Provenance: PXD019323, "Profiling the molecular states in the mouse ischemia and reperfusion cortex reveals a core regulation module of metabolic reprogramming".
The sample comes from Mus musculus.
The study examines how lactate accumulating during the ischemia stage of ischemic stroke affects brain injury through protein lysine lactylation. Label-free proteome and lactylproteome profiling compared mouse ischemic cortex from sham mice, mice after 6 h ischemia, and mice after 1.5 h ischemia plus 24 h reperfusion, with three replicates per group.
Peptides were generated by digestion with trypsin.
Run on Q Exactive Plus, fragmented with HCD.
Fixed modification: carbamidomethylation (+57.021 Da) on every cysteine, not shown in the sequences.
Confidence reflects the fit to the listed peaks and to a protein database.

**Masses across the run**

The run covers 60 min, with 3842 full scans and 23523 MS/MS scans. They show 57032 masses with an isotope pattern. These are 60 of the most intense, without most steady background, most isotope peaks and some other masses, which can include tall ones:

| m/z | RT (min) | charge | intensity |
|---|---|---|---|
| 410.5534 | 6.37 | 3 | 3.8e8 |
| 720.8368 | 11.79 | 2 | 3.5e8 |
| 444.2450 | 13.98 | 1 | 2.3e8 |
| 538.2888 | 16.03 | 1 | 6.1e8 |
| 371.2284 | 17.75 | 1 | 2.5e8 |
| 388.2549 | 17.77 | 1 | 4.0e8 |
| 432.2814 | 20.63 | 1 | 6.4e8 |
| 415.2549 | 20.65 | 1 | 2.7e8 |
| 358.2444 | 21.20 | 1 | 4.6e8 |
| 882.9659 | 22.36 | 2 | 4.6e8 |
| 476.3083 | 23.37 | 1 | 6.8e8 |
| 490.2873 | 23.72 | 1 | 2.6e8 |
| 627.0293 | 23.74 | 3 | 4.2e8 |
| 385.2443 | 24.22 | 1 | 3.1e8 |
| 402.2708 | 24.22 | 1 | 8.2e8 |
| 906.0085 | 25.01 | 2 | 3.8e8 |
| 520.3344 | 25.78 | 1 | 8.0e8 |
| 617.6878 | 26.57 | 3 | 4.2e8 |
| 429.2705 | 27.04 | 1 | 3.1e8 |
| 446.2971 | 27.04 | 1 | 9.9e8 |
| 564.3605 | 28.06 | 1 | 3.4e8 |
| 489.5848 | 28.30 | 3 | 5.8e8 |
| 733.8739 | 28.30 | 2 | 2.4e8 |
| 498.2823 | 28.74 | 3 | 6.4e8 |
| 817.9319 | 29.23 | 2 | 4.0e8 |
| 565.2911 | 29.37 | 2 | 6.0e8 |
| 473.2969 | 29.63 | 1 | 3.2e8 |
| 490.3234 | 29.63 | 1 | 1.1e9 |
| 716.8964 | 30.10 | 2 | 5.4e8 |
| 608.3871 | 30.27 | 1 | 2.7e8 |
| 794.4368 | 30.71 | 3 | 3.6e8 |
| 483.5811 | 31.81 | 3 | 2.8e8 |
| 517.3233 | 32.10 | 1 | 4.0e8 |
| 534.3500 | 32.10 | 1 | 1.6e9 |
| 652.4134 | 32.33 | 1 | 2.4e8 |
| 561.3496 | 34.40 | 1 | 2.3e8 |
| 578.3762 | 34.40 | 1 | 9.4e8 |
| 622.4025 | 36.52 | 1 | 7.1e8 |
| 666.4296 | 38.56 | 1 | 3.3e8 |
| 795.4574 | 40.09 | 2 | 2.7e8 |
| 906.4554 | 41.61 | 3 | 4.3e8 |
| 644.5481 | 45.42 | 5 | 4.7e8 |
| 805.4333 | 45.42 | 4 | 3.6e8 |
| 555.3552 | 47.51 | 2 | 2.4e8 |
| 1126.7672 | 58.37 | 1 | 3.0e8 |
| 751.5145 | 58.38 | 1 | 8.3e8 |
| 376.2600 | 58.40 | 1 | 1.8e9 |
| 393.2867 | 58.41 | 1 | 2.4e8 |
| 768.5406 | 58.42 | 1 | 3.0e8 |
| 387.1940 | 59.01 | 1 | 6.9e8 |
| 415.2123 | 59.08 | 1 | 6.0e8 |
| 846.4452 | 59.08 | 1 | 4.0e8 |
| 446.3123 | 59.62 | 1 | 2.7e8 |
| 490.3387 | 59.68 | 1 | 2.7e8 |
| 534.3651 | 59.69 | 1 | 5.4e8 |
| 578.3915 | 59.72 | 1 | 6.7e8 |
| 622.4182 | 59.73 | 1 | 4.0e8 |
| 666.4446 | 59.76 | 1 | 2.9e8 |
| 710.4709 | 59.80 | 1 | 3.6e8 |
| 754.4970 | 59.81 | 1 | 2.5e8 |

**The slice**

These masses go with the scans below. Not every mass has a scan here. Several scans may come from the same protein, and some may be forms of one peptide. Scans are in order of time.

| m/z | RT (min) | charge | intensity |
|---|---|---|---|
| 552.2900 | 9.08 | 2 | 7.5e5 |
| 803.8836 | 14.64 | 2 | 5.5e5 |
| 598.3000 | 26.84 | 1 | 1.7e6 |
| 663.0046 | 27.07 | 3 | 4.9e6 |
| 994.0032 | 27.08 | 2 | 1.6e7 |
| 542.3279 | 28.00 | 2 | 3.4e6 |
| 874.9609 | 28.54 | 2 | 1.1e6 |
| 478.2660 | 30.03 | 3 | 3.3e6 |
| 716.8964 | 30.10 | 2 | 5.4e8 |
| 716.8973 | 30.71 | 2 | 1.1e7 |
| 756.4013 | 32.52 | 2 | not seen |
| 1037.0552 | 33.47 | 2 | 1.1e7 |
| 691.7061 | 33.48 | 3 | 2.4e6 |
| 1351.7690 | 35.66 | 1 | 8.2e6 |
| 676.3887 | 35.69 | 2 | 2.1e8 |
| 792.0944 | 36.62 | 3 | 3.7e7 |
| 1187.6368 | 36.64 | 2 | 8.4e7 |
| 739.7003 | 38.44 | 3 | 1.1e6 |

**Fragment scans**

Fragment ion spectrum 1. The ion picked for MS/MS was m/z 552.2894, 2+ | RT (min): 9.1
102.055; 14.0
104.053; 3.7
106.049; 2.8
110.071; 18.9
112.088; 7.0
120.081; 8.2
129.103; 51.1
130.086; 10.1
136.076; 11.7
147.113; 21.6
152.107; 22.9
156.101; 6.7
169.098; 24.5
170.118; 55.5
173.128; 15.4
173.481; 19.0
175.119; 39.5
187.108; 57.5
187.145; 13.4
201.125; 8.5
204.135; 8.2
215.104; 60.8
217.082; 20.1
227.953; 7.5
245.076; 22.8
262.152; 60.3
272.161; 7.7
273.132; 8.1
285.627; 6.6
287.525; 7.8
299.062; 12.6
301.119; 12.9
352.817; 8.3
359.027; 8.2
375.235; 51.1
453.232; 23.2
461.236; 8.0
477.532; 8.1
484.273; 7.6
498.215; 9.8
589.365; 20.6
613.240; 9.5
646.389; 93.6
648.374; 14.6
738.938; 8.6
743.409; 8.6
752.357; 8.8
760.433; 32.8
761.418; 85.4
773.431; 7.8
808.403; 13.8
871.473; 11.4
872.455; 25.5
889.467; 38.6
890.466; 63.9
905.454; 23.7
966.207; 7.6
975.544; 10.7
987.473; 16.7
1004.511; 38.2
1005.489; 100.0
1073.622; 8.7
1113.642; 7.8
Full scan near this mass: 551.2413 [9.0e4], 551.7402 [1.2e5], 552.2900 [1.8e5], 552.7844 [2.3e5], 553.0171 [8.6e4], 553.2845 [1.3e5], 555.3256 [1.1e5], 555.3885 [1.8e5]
Peak assignments:
  175.12 y1
  262.15 y2
  375.24 y3
  589.37 y4
  646.39 y5
  760.43 y6
  889.47 y7
  1004.51 y8
  215.10 b2
  743.41 y6-NH3
  871.47 y7-H2O
  872.46 y7-NH3
  987.47 y8-NH3
  187.11 a2
  102.06 imm. E
  112.09 imm. R-NH3
Ranked matches:
* VDENGK[hydroxyisobutyryl]ISR | highly likely
Protein: Ubiquitin-ribosomal protein eS31 fusion protein (Rps27a, P62983)

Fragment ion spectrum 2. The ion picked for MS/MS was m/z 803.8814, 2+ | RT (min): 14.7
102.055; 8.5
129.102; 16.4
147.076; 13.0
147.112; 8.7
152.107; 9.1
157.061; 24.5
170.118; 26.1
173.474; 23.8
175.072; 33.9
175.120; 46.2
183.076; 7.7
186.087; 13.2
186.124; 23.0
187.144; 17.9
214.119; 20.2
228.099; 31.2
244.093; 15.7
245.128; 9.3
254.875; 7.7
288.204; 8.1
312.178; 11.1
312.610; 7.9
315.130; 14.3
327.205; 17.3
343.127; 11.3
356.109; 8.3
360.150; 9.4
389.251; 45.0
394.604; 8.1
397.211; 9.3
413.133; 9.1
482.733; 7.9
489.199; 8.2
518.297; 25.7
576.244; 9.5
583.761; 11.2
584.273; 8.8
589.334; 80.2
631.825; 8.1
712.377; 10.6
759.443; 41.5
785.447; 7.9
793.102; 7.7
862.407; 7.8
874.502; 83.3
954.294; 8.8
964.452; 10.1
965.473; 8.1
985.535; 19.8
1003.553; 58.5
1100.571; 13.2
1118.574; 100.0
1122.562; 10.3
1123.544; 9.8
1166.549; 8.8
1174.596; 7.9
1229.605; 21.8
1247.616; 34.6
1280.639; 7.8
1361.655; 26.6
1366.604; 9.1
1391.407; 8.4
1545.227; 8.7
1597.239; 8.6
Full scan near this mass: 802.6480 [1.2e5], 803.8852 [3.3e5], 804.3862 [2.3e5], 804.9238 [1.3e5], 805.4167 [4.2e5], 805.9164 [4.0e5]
Peak assignments:
  175.12 y1
  288.20 y2
  389.25 y3
  518.30 y4
  589.33 y5
  874.50 y7
  1003.55 y8
  1118.57 y9
  1247.62 y10
  1361.66 y11
  175.07 b2
  360.15 b4
  489.20 b5
  785.45 y6-H2O
  985.54 y8-H2O
  1100.57 y9-H2O
  1229.61 y10-H2O
  157.06 b2-H2O
  228.10 b3-H2O
  343.13 b4-NH3
  147.08 a2
  186.09 int(AN)
  244.09 int(NE)
  315.13 int(ANE)
  102.06 imm. E
Ranked matches:
* SSANEDEAK[hydroxyisobutyryl]AETIR | highly likely
Protein: Synapsin-2 (Syn2, Q64332)

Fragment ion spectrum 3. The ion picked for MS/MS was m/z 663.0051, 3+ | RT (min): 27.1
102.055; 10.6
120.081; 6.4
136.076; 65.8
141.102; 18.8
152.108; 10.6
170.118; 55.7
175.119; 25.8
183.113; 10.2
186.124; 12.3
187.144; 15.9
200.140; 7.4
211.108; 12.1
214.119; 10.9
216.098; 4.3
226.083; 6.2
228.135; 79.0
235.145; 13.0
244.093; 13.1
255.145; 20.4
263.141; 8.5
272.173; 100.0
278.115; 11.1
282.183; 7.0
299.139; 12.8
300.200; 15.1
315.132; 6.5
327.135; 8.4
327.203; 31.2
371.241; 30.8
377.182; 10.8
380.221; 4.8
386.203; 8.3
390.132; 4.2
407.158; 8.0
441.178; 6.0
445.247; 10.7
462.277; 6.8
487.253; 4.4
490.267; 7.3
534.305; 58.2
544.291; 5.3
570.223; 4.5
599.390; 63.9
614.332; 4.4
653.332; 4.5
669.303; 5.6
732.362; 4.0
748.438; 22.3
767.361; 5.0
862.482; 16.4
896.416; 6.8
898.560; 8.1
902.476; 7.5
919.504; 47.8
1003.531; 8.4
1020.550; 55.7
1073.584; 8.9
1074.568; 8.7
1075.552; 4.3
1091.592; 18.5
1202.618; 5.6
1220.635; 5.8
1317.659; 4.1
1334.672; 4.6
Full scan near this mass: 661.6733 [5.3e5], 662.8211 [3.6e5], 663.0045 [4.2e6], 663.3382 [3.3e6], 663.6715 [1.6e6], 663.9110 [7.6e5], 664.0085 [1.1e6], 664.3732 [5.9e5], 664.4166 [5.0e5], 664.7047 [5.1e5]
Peak assignments:
  175.12 y1
  272.17 y2
  371.24 y3
  186.12 y3^2
  534.31 y4
  748.44 y5
  862.48 y6
  919.50 y7
  1020.55 y8
  1091.59 y9
  1220.64 y10
  1334.67 y11
  228.14 b2
  327.20 b3
  490.27 b4
  653.33 b5
  896.42 b7
  255.15 y2-NH3
  902.48 y7-NH3
  1003.53 y8-NH3
  1073.58 y9-H2O
  1074.57 y9-NH3
  1202.62 y10-H2O
  1317.66 y11-NH3
  211.11 b2-NH3
  200.14 a2
  214.12 int(NV)
  216.10 int(NE-CO)
  226.08 int(NE-H2O)
  235.15 int(VY-CO)
  244.09 int(NE)
  263.14 int(VY)
  278.12 int(YN)
  299.14 int(YY-CO)
  315.13 int(NEA)
  327.14 int(YY)
  377.18 int(NVY)
  386.20 int(GNK[hydroxyisobutyryl])
  407.16 int(YNE)
  441.18 int(YYN)
  487.25 int(TGNK[hydroxyisobutyryl])
  570.22 int(YYNE)
  102.06 imm. E
  136.08 imm. Y
Ranked matches:
* INVYYNEATGNK[hydroxyisobutyryl]YVPR | highly likely
Protein: Tubulin beta-2B chain (Tubb2b, Q9CWF2)

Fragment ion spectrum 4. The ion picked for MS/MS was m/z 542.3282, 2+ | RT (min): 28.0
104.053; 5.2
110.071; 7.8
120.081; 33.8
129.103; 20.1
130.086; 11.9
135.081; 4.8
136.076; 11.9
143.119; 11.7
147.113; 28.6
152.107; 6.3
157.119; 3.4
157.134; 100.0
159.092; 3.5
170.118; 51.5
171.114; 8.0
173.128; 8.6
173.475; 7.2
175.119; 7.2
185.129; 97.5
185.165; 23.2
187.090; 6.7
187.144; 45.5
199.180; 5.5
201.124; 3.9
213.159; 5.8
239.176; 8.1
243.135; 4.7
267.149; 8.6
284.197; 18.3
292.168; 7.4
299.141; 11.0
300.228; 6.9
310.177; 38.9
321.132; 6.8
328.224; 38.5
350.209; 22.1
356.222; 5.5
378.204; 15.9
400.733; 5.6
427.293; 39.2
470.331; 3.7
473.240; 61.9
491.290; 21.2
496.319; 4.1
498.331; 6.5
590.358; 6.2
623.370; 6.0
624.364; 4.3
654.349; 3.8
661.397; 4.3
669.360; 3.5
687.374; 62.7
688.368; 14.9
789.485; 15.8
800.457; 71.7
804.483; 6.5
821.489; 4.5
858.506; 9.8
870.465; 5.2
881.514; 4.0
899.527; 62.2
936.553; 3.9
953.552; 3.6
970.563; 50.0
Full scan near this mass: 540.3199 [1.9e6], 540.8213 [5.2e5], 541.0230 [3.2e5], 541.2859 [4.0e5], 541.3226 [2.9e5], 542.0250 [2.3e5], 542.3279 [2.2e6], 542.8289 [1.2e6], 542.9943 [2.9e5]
Peak assignments:
  147.11 y1
  310.18 y2
  473.24 y3
  687.37 y4
  800.46 y5
  400.73 y5^2
  899.53 y6
  970.56 y7
  185.13 b2
  284.20 b3
  129.10 y1-H2O
  130.09 y1-NH3
  292.17 y2-H2O
  669.36 y4-H2O
  157.13 a2
  143.12 int(AV-CO)
  171.11 int(AV)
  185.17 int(VL-CO)
  213.16 int(VL)
  300.23 int(LK[hydroxyisobutyryl]-CO)
  328.22 int(LK[hydroxyisobutyryl])
  350.21 int(K[hydroxyisobutyryl]Y-CO)
  378.20 int(K[hydroxyisobutyryl]Y)
  427.29 int(VLK[hydroxyisobutyryl])
  491.29 int(LK[hydroxyisobutyryl]Y)
  498.33 int(AVLK[hydroxyisobutyryl])
  590.36 int(VLK[hydroxyisobutyryl]Y)
  654.35 int(LK[hydroxyisobutyryl]YY)
  136.08 imm. Y
Ranked matches:
* LAVLK[hydroxyisobutyryl]YYK | highly likely
Protein: Ubiquitin-ribosomal protein eS31 fusion protein (Rps27a, P62983)

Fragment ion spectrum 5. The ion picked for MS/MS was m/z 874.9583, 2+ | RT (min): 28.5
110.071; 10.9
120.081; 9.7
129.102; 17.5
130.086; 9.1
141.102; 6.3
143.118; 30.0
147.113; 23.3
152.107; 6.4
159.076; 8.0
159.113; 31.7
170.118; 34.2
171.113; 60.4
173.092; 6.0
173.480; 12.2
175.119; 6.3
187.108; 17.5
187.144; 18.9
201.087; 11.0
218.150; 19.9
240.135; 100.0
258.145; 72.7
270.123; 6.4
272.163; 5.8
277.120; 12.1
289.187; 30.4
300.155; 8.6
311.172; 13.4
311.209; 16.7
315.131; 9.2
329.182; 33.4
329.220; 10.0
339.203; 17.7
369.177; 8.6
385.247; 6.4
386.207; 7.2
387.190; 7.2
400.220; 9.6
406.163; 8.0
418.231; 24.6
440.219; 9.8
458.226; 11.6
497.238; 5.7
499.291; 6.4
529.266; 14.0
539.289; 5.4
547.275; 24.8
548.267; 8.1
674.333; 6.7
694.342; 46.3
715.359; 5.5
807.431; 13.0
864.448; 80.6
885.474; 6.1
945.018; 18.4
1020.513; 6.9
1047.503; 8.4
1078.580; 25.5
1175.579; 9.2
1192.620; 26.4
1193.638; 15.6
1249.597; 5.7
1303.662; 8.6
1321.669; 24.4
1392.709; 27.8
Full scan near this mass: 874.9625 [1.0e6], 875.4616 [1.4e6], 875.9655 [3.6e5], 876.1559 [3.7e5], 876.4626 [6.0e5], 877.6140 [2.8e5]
Peak assignments:
  147.11 y1
  218.15 y2
  289.19 y3
  418.23 y4
  547.28 y5
  694.34 y6
  807.43 y7
  864.45 y8
  1078.58 y9
  1192.62 y10
  1321.67 y11
  1392.71 y12
  171.11 b2
  258.15 b3
  885.47 b8
  129.10 y1-H2O
  130.09 y1-NH3
  272.16 y3-NH3
  400.22 y4-H2O
  529.27 y5-H2O
  1303.66 y11-H2O
  240.14 b3-H2O
  339.20 b4-H2O
  539.29 b6-H2O
  143.12 a2
  159.08 int(AS)
  159.11 int(SV-CO)
  173.09 int(AE-CO)
  187.11 int(SV)
  201.09 int(AE)
  277.12 int(FE)
  300.16 int(VAE)
  315.13 int(AEN)
  329.18 int(NK[hydroxyisobutyryl])
  385.25 int(K[hydroxyisobutyryl]GL)
  386.21 int(NK[hydroxyisobutyryl]G)
  387.19 int(SVAE)
  406.16 int(FEE)
  458.23 int(ENK[hydroxyisobutyryl])
  499.29 int(NK[hydroxyisobutyryl]GL)
  120.08 imm. F
Ranked matches:
* VASVAENK[hydroxyisobutyryl]GLFEEAAK | highly likely
Protein: Nuclear pore complex protein Nup93 (Nup93, Q8BJ71)

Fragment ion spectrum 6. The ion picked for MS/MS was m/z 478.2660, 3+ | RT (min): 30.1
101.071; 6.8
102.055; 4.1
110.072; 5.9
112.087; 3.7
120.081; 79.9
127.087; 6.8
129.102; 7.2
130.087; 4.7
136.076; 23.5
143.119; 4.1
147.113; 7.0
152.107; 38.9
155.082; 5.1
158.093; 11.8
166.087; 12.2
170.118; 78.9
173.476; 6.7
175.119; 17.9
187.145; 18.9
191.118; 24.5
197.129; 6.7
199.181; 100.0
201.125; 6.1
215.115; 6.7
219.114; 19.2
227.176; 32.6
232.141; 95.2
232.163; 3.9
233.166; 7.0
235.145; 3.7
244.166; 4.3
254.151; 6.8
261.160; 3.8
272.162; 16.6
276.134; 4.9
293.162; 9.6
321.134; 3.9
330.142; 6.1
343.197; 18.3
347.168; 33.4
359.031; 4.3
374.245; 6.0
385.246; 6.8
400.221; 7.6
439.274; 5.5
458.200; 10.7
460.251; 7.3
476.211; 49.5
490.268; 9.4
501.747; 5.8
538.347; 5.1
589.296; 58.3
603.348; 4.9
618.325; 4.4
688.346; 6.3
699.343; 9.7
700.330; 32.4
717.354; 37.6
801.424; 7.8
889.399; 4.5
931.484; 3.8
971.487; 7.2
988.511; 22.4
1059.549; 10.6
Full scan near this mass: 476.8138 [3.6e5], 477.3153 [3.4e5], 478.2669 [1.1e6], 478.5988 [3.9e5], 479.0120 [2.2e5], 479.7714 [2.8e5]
Peak assignments:
  175.12 y1
  232.14 y2
  347.17 y3
  476.21 y4
  589.30 y5
  717.35 y6
  931.48 y7
  988.51 y8
  1059.55 y9
  227.18 b2
  374.25 b3
  158.09 y1-NH3
  215.12 y2-NH3
  330.14 y3-NH3
  458.20 y4-H2O
  699.34 y6-H2O
  700.33 y6-NH3
  971.49 y8-NH3
  199.18 a2
  191.12 int(FA-CO)
  219.11 int(FA)
  233.17 int(IF-CO)
  244.17 int(GK[hydroxyisobutyryl]-CO)
  261.16 int(IF)
  272.16 int(GK[hydroxyisobutyryl])
  276.13 int(FAG)
  343.20 int(K[hydroxyisobutyryl]Q)
  400.22 int(GK[hydroxyisobutyryl]Q)
  490.27 int(FAGK[hydroxyisobutyryl])
  101.07 imm. Q
  102.06 imm. E
  112.09 imm. R-NH3
  120.08 imm. F
Ranked matches:
* LIFAGK[hydroxyisobutyryl]QLEDGR | highly likely
Protein: Ubiquitin-ribosomal protein eS31 fusion protein (Rps27a, P62983) (or a close relative)

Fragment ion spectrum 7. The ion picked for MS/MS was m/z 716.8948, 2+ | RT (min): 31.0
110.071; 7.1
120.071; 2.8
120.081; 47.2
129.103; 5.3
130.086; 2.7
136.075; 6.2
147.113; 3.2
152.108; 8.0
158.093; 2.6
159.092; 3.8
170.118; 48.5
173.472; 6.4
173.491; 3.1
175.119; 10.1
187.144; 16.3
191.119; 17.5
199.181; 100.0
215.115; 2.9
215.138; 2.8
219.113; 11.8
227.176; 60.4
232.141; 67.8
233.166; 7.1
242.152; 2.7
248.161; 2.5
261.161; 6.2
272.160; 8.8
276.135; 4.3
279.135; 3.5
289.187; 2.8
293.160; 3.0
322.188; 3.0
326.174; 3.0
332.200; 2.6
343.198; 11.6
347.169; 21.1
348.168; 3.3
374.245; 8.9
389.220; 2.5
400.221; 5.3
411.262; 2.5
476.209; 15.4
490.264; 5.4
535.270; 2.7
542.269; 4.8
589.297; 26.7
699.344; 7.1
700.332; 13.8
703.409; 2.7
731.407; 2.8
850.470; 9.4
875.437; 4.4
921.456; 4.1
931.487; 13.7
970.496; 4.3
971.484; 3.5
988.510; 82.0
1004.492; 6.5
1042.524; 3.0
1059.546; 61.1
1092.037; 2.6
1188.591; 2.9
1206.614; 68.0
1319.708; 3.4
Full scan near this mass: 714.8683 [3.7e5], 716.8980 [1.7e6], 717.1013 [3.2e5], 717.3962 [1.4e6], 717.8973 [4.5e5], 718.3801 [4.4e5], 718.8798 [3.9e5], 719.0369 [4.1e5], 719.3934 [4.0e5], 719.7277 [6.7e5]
The same neutral mass as scan 6, at another charge. Recurring here: that scan's y1, y2, y3, y4, y5, y7, y8 and y9.
Peak assignments:
  175.12 y1
  232.14 y2
  347.17 y3
  476.21 y4
  589.30 y5
  931.49 y7
  988.51 y8
  1059.55 y9
  1206.61 y10
  1319.71 y11
  227.18 b2
  374.25 b3
  158.09 y1-NH3
  215.12 y2-NH3
  699.34 y6-H2O
  700.33 y6-NH3
  970.50 y8-H2O
  971.48 y8-NH3
  1042.52 y9-NH3
  199.18 a2
  191.12 int(FA-CO)
  219.11 int(FA)
  233.17 int(IF-CO)
  242.15 int(QL)
  261.16 int(IF)
  272.16 int(GK[hydroxyisobutyryl])
  276.14 int(FAG)
  332.20 int(IFA)
  343.20 int(K[hydroxyisobutyryl]Q)
  389.22 int(IFAG)
  400.22 int(GK[hydroxyisobutyryl]Q)
  490.26 int(FAGK[hydroxyisobutyryl])
  120.08 imm. F
Ranked matches:
* LIFAGK[hydroxyisobutyryl]QLEDGR | highly likely
Protein: Ubiquitin-ribosomal protein eS31 fusion protein (Rps27a, P62983) (or a close relative)

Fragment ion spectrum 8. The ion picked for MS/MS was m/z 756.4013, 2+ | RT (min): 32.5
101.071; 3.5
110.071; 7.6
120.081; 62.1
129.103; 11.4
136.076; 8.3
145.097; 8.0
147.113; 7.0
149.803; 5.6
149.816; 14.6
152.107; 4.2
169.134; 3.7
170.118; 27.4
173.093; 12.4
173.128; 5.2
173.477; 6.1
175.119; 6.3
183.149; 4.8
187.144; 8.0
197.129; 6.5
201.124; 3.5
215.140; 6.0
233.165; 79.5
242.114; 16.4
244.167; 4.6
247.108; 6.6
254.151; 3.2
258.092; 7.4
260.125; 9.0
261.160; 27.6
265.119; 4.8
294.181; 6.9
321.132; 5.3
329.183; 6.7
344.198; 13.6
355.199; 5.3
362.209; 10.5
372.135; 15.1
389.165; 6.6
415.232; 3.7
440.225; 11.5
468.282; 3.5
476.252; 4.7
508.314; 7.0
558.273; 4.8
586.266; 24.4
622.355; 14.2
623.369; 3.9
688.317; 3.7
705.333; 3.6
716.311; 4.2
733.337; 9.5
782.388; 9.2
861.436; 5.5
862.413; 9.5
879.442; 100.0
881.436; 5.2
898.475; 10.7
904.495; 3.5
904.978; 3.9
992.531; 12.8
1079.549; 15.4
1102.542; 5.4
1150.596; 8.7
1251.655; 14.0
Peak assignments:
  147.11 y1
  294.18 y2
  508.31 y3
  622.36 y4
  782.39 y5
  879.44 y6
  440.23 y6^2
  992.53 y7
  1079.55 y8
  1150.60 y9
  1251.66 y10
  261.16 b2
  362.21 b3
  129.10 y1-H2O
  862.41 y6-NH3
  344.20 b3-H2O
  415.23 b4-H2O
  233.17 a2
  145.10 int(TA-CO)
  173.09 int(TA)
  173.13 int(SL-CO)
  187.14 int(IT-CO)
  197.13 int(IT-H2O)
  201.12 int(SL)
  215.14 int(IT)
  242.11 int(TAS-H2O)
  258.09 int(PC)
  260.13 int(TAS)
  329.18 int(NK[hydroxyisobutyryl])
  372.14 int(PCN)
  476.25 int(NK[hydroxyisobutyryl]F)
  586.27 int(PCNK[hydroxyisobutyryl])
  733.34 int(PCNK[hydroxyisobutyryl]F)
  120.08 imm. F
Ranked matches:
* FITASLPCNK[hydroxyisobutyryl]FK | highly likely
Protein: Receptor-type tyrosine-protein phosphatase S (Ptprs, B0V2N1)

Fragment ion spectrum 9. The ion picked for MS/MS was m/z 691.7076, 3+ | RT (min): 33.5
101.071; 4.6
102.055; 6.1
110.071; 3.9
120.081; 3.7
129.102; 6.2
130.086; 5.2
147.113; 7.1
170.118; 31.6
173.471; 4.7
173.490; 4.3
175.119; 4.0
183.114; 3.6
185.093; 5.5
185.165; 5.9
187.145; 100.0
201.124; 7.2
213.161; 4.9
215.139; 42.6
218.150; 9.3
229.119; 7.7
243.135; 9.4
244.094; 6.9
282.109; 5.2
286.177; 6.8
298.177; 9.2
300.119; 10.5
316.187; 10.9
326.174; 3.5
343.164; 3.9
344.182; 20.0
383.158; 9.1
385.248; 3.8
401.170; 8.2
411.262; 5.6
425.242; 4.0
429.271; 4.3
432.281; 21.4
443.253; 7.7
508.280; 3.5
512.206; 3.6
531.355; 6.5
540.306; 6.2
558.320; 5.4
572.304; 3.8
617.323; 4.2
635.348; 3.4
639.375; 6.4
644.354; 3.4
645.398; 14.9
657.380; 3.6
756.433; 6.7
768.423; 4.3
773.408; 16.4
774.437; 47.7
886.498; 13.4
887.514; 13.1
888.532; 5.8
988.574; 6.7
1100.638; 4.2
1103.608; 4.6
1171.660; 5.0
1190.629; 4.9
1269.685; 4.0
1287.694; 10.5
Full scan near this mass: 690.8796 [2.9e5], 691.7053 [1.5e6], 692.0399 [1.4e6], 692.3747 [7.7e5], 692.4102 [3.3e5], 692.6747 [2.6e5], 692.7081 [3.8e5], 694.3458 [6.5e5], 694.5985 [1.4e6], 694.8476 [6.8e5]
Peak assignments:
  147.11 y1
  218.15 y2
  432.28 y3
  531.36 y4
  645.40 y5
  774.44 y6
  887.51 y7
  988.57 y8
  1103.61 y9
  1190.63 y10
  1287.69 y11
  644.35 y11^2
  215.14 b2
  316.19 b3
  429.27 b4
  558.32 b5
  657.38 b6
  129.10 y1-H2O
  130.09 y1-NH3
  201.12 y2-NH3
  756.43 y6-H2O
  1269.69 y11-H2O
  635.35 y11-H2O^2
  298.18 b3-H2O
  411.26 b4-H2O
  540.31 b5-H2O
  639.38 b6-H2O
  768.42 b7-H2O
  187.15 a2
  185.09 int(PS)
  229.12 int(EV)
  243.14 int(LE)
  244.09 int(EN)
  282.11 int(PSD-H2O)
  286.18 int(K[hydroxyisobutyryl]A)
  300.12 int(PSD)
  326.17 int(VEP)
  343.16 int(ENV)
  344.18 int(TLE)
  385.25 int(VK[hydroxyisobutyryl]A)
  401.17 int(PSDT)
  443.25 int(TLEV)
  102.06 imm. E
Ranked matches:
* TITLEVEPSDTIENVK[hydroxyisobutyryl]AK | highly likely
Protein: Ubiquitin-ribosomal protein eS31 fusion protein (Rps27a, P62983) (or a close relative)

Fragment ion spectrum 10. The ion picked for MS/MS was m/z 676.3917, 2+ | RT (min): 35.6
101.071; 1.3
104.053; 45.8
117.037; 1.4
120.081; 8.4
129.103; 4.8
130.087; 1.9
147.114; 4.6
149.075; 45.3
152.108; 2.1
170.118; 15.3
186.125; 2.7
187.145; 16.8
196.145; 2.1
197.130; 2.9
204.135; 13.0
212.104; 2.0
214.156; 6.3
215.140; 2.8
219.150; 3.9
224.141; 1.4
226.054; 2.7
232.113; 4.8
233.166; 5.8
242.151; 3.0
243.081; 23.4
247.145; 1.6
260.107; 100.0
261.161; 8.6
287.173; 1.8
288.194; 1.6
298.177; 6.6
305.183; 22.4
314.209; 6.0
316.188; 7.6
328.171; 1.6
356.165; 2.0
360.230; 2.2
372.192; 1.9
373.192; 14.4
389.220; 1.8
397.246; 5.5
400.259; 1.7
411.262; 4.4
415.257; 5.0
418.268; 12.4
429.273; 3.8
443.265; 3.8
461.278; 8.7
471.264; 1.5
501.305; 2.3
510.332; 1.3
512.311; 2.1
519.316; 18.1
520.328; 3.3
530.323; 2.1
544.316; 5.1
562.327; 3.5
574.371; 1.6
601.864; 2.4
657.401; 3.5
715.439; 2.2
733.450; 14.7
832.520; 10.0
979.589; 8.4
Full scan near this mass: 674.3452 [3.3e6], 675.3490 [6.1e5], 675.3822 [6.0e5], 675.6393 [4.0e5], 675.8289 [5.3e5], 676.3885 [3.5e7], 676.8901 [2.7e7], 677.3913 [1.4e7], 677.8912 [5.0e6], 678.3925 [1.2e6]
Peak assignments:
  147.11 y1
  204.14 y2
  305.18 y3
  418.27 y4
  519.32 y5
  733.45 y6
  832.52 y7
  979.59 y8
  260.11 b2
  373.19 b3
  129.10 y1-H2O
  130.09 y1-NH3
  186.13 y2-H2O
  287.17 y3-H2O
  400.26 y4-H2O
  501.31 y5-H2O
  715.44 y6-H2O
  601.86 y10-H2O^2
  243.08 b2-NH3
  356.17 b3-NH3
  232.11 a2
  187.15 int(TL-CO)
  197.13 int(TL-H2O)
  214.16 int(QI-CO)
  215.14 int(TL)
  219.15 int(FV-CO)
  233.17 int(IF-CO)
  242.15 int(QI)
  247.15 int(FV)
  261.16 int(IF)
  288.19 int(K[hydroxyisobutyryl]T-CO)
  298.18 int(K[hydroxyisobutyryl]T-H2O)
  314.21 int(VK[hydroxyisobutyryl])
  316.19 int(K[hydroxyisobutyryl]T)
  360.23 int(IFV)
  389.22 int(QIF)
  397.25 int(VK[hydroxyisobutyryl]T-H2O)
  411.26 int(K[hydroxyisobutyryl]TL-H2O)
  415.26 int(VK[hydroxyisobutyryl]T)
  429.27 int(K[hydroxyisobutyryl]TL)
  461.28 int(FVK[hydroxyisobutyryl])
  530.32 int(K[hydroxyisobutyryl]TLT)
  562.33 int(FVK[hydroxyisobutyryl]T)
  101.07 imm. Q
  104.05 imm. M
  120.08 imm. F
Ranked matches:
* MQIFVK[hydroxyisobutyryl]TLTGK | highly likely
Protein: Ubiquitin-ribosomal protein eS31 fusion protein (Rps27a, P62983) (or a close relative)

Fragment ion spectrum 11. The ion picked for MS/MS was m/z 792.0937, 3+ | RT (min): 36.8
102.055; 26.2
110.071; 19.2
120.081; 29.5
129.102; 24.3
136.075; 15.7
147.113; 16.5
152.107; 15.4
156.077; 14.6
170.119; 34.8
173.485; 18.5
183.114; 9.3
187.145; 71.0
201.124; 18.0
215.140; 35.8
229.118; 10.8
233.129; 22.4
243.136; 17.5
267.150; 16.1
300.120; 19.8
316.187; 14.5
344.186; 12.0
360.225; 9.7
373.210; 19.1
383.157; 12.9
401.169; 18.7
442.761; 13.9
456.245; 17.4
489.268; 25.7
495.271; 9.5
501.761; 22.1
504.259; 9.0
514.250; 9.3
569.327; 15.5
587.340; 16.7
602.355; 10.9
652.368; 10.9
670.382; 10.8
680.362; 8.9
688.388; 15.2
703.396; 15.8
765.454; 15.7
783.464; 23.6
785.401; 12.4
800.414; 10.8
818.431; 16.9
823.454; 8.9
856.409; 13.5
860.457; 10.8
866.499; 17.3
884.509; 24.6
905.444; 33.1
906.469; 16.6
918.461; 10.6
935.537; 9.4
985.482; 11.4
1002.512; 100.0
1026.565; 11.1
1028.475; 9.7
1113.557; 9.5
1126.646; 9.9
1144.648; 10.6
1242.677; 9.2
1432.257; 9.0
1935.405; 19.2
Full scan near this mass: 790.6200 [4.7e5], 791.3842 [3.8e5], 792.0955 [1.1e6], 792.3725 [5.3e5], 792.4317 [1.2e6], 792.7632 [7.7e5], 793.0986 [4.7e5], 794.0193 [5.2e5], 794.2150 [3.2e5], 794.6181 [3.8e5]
Peak assignments:
  147.11 y1
  360.23 y3
  489.27 y4
  602.36 y5
  703.40 y6
  818.43 y7
  1002.51 y9
  501.76 y9^2
  215.14 b2
  316.19 b3
  373.21 b4
  587.34 b5
  688.39 b6
  1144.65 b10
  129.10 y1-H2O
  800.41 y7-H2O
  985.48 y9-NH3
  1113.56 y10-H2O
  569.33 b5-H2O
  670.38 b6-H2O
  783.46 b7-H2O
  884.51 b8-H2O
  442.76 b8-H2O^2
  1126.65 b10-H2O
  187.15 a2
  201.12 int(EV-CO)
  229.12 int(EV)
  243.14 int(LE)
  300.12 int(PSD)
  401.17 int(PSDT)
  456.25 int(IENV)
  514.25 int(PSDTI)
  102.06 imm. E
Ranked matches:
* TLTGK[hydroxyisobutyryl]TITLEVEPSDTIENVK | highly likely
Protein: Ubiquitin-ribosomal protein eS31 fusion protein (Rps27a, P62983) (or a close relative)

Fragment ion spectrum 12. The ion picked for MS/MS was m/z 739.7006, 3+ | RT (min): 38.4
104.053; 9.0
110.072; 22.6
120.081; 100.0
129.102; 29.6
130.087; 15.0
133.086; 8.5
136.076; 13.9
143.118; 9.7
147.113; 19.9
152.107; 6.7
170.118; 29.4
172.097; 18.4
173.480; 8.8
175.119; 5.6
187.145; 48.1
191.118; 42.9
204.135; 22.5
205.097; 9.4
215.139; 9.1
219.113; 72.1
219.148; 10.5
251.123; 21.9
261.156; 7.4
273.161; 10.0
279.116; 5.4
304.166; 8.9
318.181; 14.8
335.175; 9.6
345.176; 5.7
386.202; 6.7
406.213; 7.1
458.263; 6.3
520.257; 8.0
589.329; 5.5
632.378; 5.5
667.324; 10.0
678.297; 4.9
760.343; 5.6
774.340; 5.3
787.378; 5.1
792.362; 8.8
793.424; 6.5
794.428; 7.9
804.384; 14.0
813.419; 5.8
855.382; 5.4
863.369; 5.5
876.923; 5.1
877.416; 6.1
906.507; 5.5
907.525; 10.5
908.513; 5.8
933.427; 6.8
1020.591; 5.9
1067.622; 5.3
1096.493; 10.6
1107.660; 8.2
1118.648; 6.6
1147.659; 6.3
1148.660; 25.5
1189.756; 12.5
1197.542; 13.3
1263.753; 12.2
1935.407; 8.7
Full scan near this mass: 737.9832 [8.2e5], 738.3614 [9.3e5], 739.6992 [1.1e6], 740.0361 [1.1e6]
Peak assignments:
  147.11 y1
  204.14 y2
  335.18 y3
  406.21 y4
  520.26 y5
  667.32 y6
  804.38 y7
  933.43 y8
  1096.49 y9
  1197.54 y10
  876.92 y15^2
  219.11 b2
  318.18 b3
  129.10 y1-H2O
  130.09 y1-NH3
  191.12 a2
  205.10 int(FG)
  304.17 int(VFG)
  386.20 int(GNK[hydroxyisobutyryl])
  104.05 imm. M
  110.07 imm. H
  120.08 imm. F
  136.08 imm. Y
Ranked matches:
* FAVFGLGNK[hydroxyisobutyryl]TYEHFNAMGK | highly likely
Protein: NADPH--cytochrome P450 reductase (Por, P37040)

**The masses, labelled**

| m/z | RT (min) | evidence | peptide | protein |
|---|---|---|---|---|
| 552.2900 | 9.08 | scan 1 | VDENGK[hydroxyisobutyryl]ISR | Rps27a |
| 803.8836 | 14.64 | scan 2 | SSANEDEAK[hydroxyisobutyryl]AETIR | Syn2 |
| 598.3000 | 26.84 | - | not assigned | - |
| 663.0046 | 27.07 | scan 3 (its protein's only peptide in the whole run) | INVYYNEATGNK[hydroxyisobutyryl]YVPR | Tubb2b (rests on one peptide) |
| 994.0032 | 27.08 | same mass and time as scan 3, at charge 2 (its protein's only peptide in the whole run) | INVYYNEATGNK[hydroxyisobutyryl]YVPR | Tubb2b (rests on one peptide) |
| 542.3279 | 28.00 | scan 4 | LAVLK[hydroxyisobutyryl]YYK | Rps27a |
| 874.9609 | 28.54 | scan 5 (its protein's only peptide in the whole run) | VASVAENK[hydroxyisobutyryl]GLFEEAAK | Nup93 (rests on one peptide) |
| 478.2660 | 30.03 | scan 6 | LIFAGK[hydroxyisobutyryl]QLEDGR | Rps27a (or a close relative) |
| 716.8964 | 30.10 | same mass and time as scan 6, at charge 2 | LIFAGK[hydroxyisobutyryl]QLEDGR | Rps27a (or a close relative) |
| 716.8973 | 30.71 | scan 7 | LIFAGK[hydroxyisobutyryl]QLEDGR | Rps27a (or a close relative) |
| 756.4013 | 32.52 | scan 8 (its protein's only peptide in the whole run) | FITASLPCNK[hydroxyisobutyryl]FK | Ptprs (rests on one peptide) |
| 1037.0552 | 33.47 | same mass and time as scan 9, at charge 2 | TITLEVEPSDTIENVK[hydroxyisobutyryl]AK | Rps27a (or a close relative) |
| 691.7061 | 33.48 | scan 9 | TITLEVEPSDTIENVK[hydroxyisobutyryl]AK | Rps27a (or a close relative) |
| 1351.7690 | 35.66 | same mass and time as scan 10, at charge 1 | MQIFVK[hydroxyisobutyryl]TLTGK | Rps27a (or a close relative) |
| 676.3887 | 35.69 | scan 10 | MQIFVK[hydroxyisobutyryl]TLTGK | Rps27a (or a close relative) |
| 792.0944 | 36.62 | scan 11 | TLTGK[hydroxyisobutyryl]TITLEVEPSDTIENVK | Rps27a (or a close relative) |
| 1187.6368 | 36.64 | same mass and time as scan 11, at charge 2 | TLTGK[hydroxyisobutyryl]TITLEVEPSDTIENVK | Rps27a (or a close relative) |
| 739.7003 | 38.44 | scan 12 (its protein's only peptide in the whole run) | FAVFGLGNK[hydroxyisobutyryl]TYEHFNAMGK | Por (rests on one peptide) |

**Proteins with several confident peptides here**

- Scans 1, 4, 6, 7, 9, 10 and 11: 6 peptides of Ubiquitin-ribosomal protein eS31 fusion protein (Rps27a, P62983). These scans cover residues 1-29, 43-54 and 100-116 of its 156 residues. 4 of the peptides could also come from a close relative.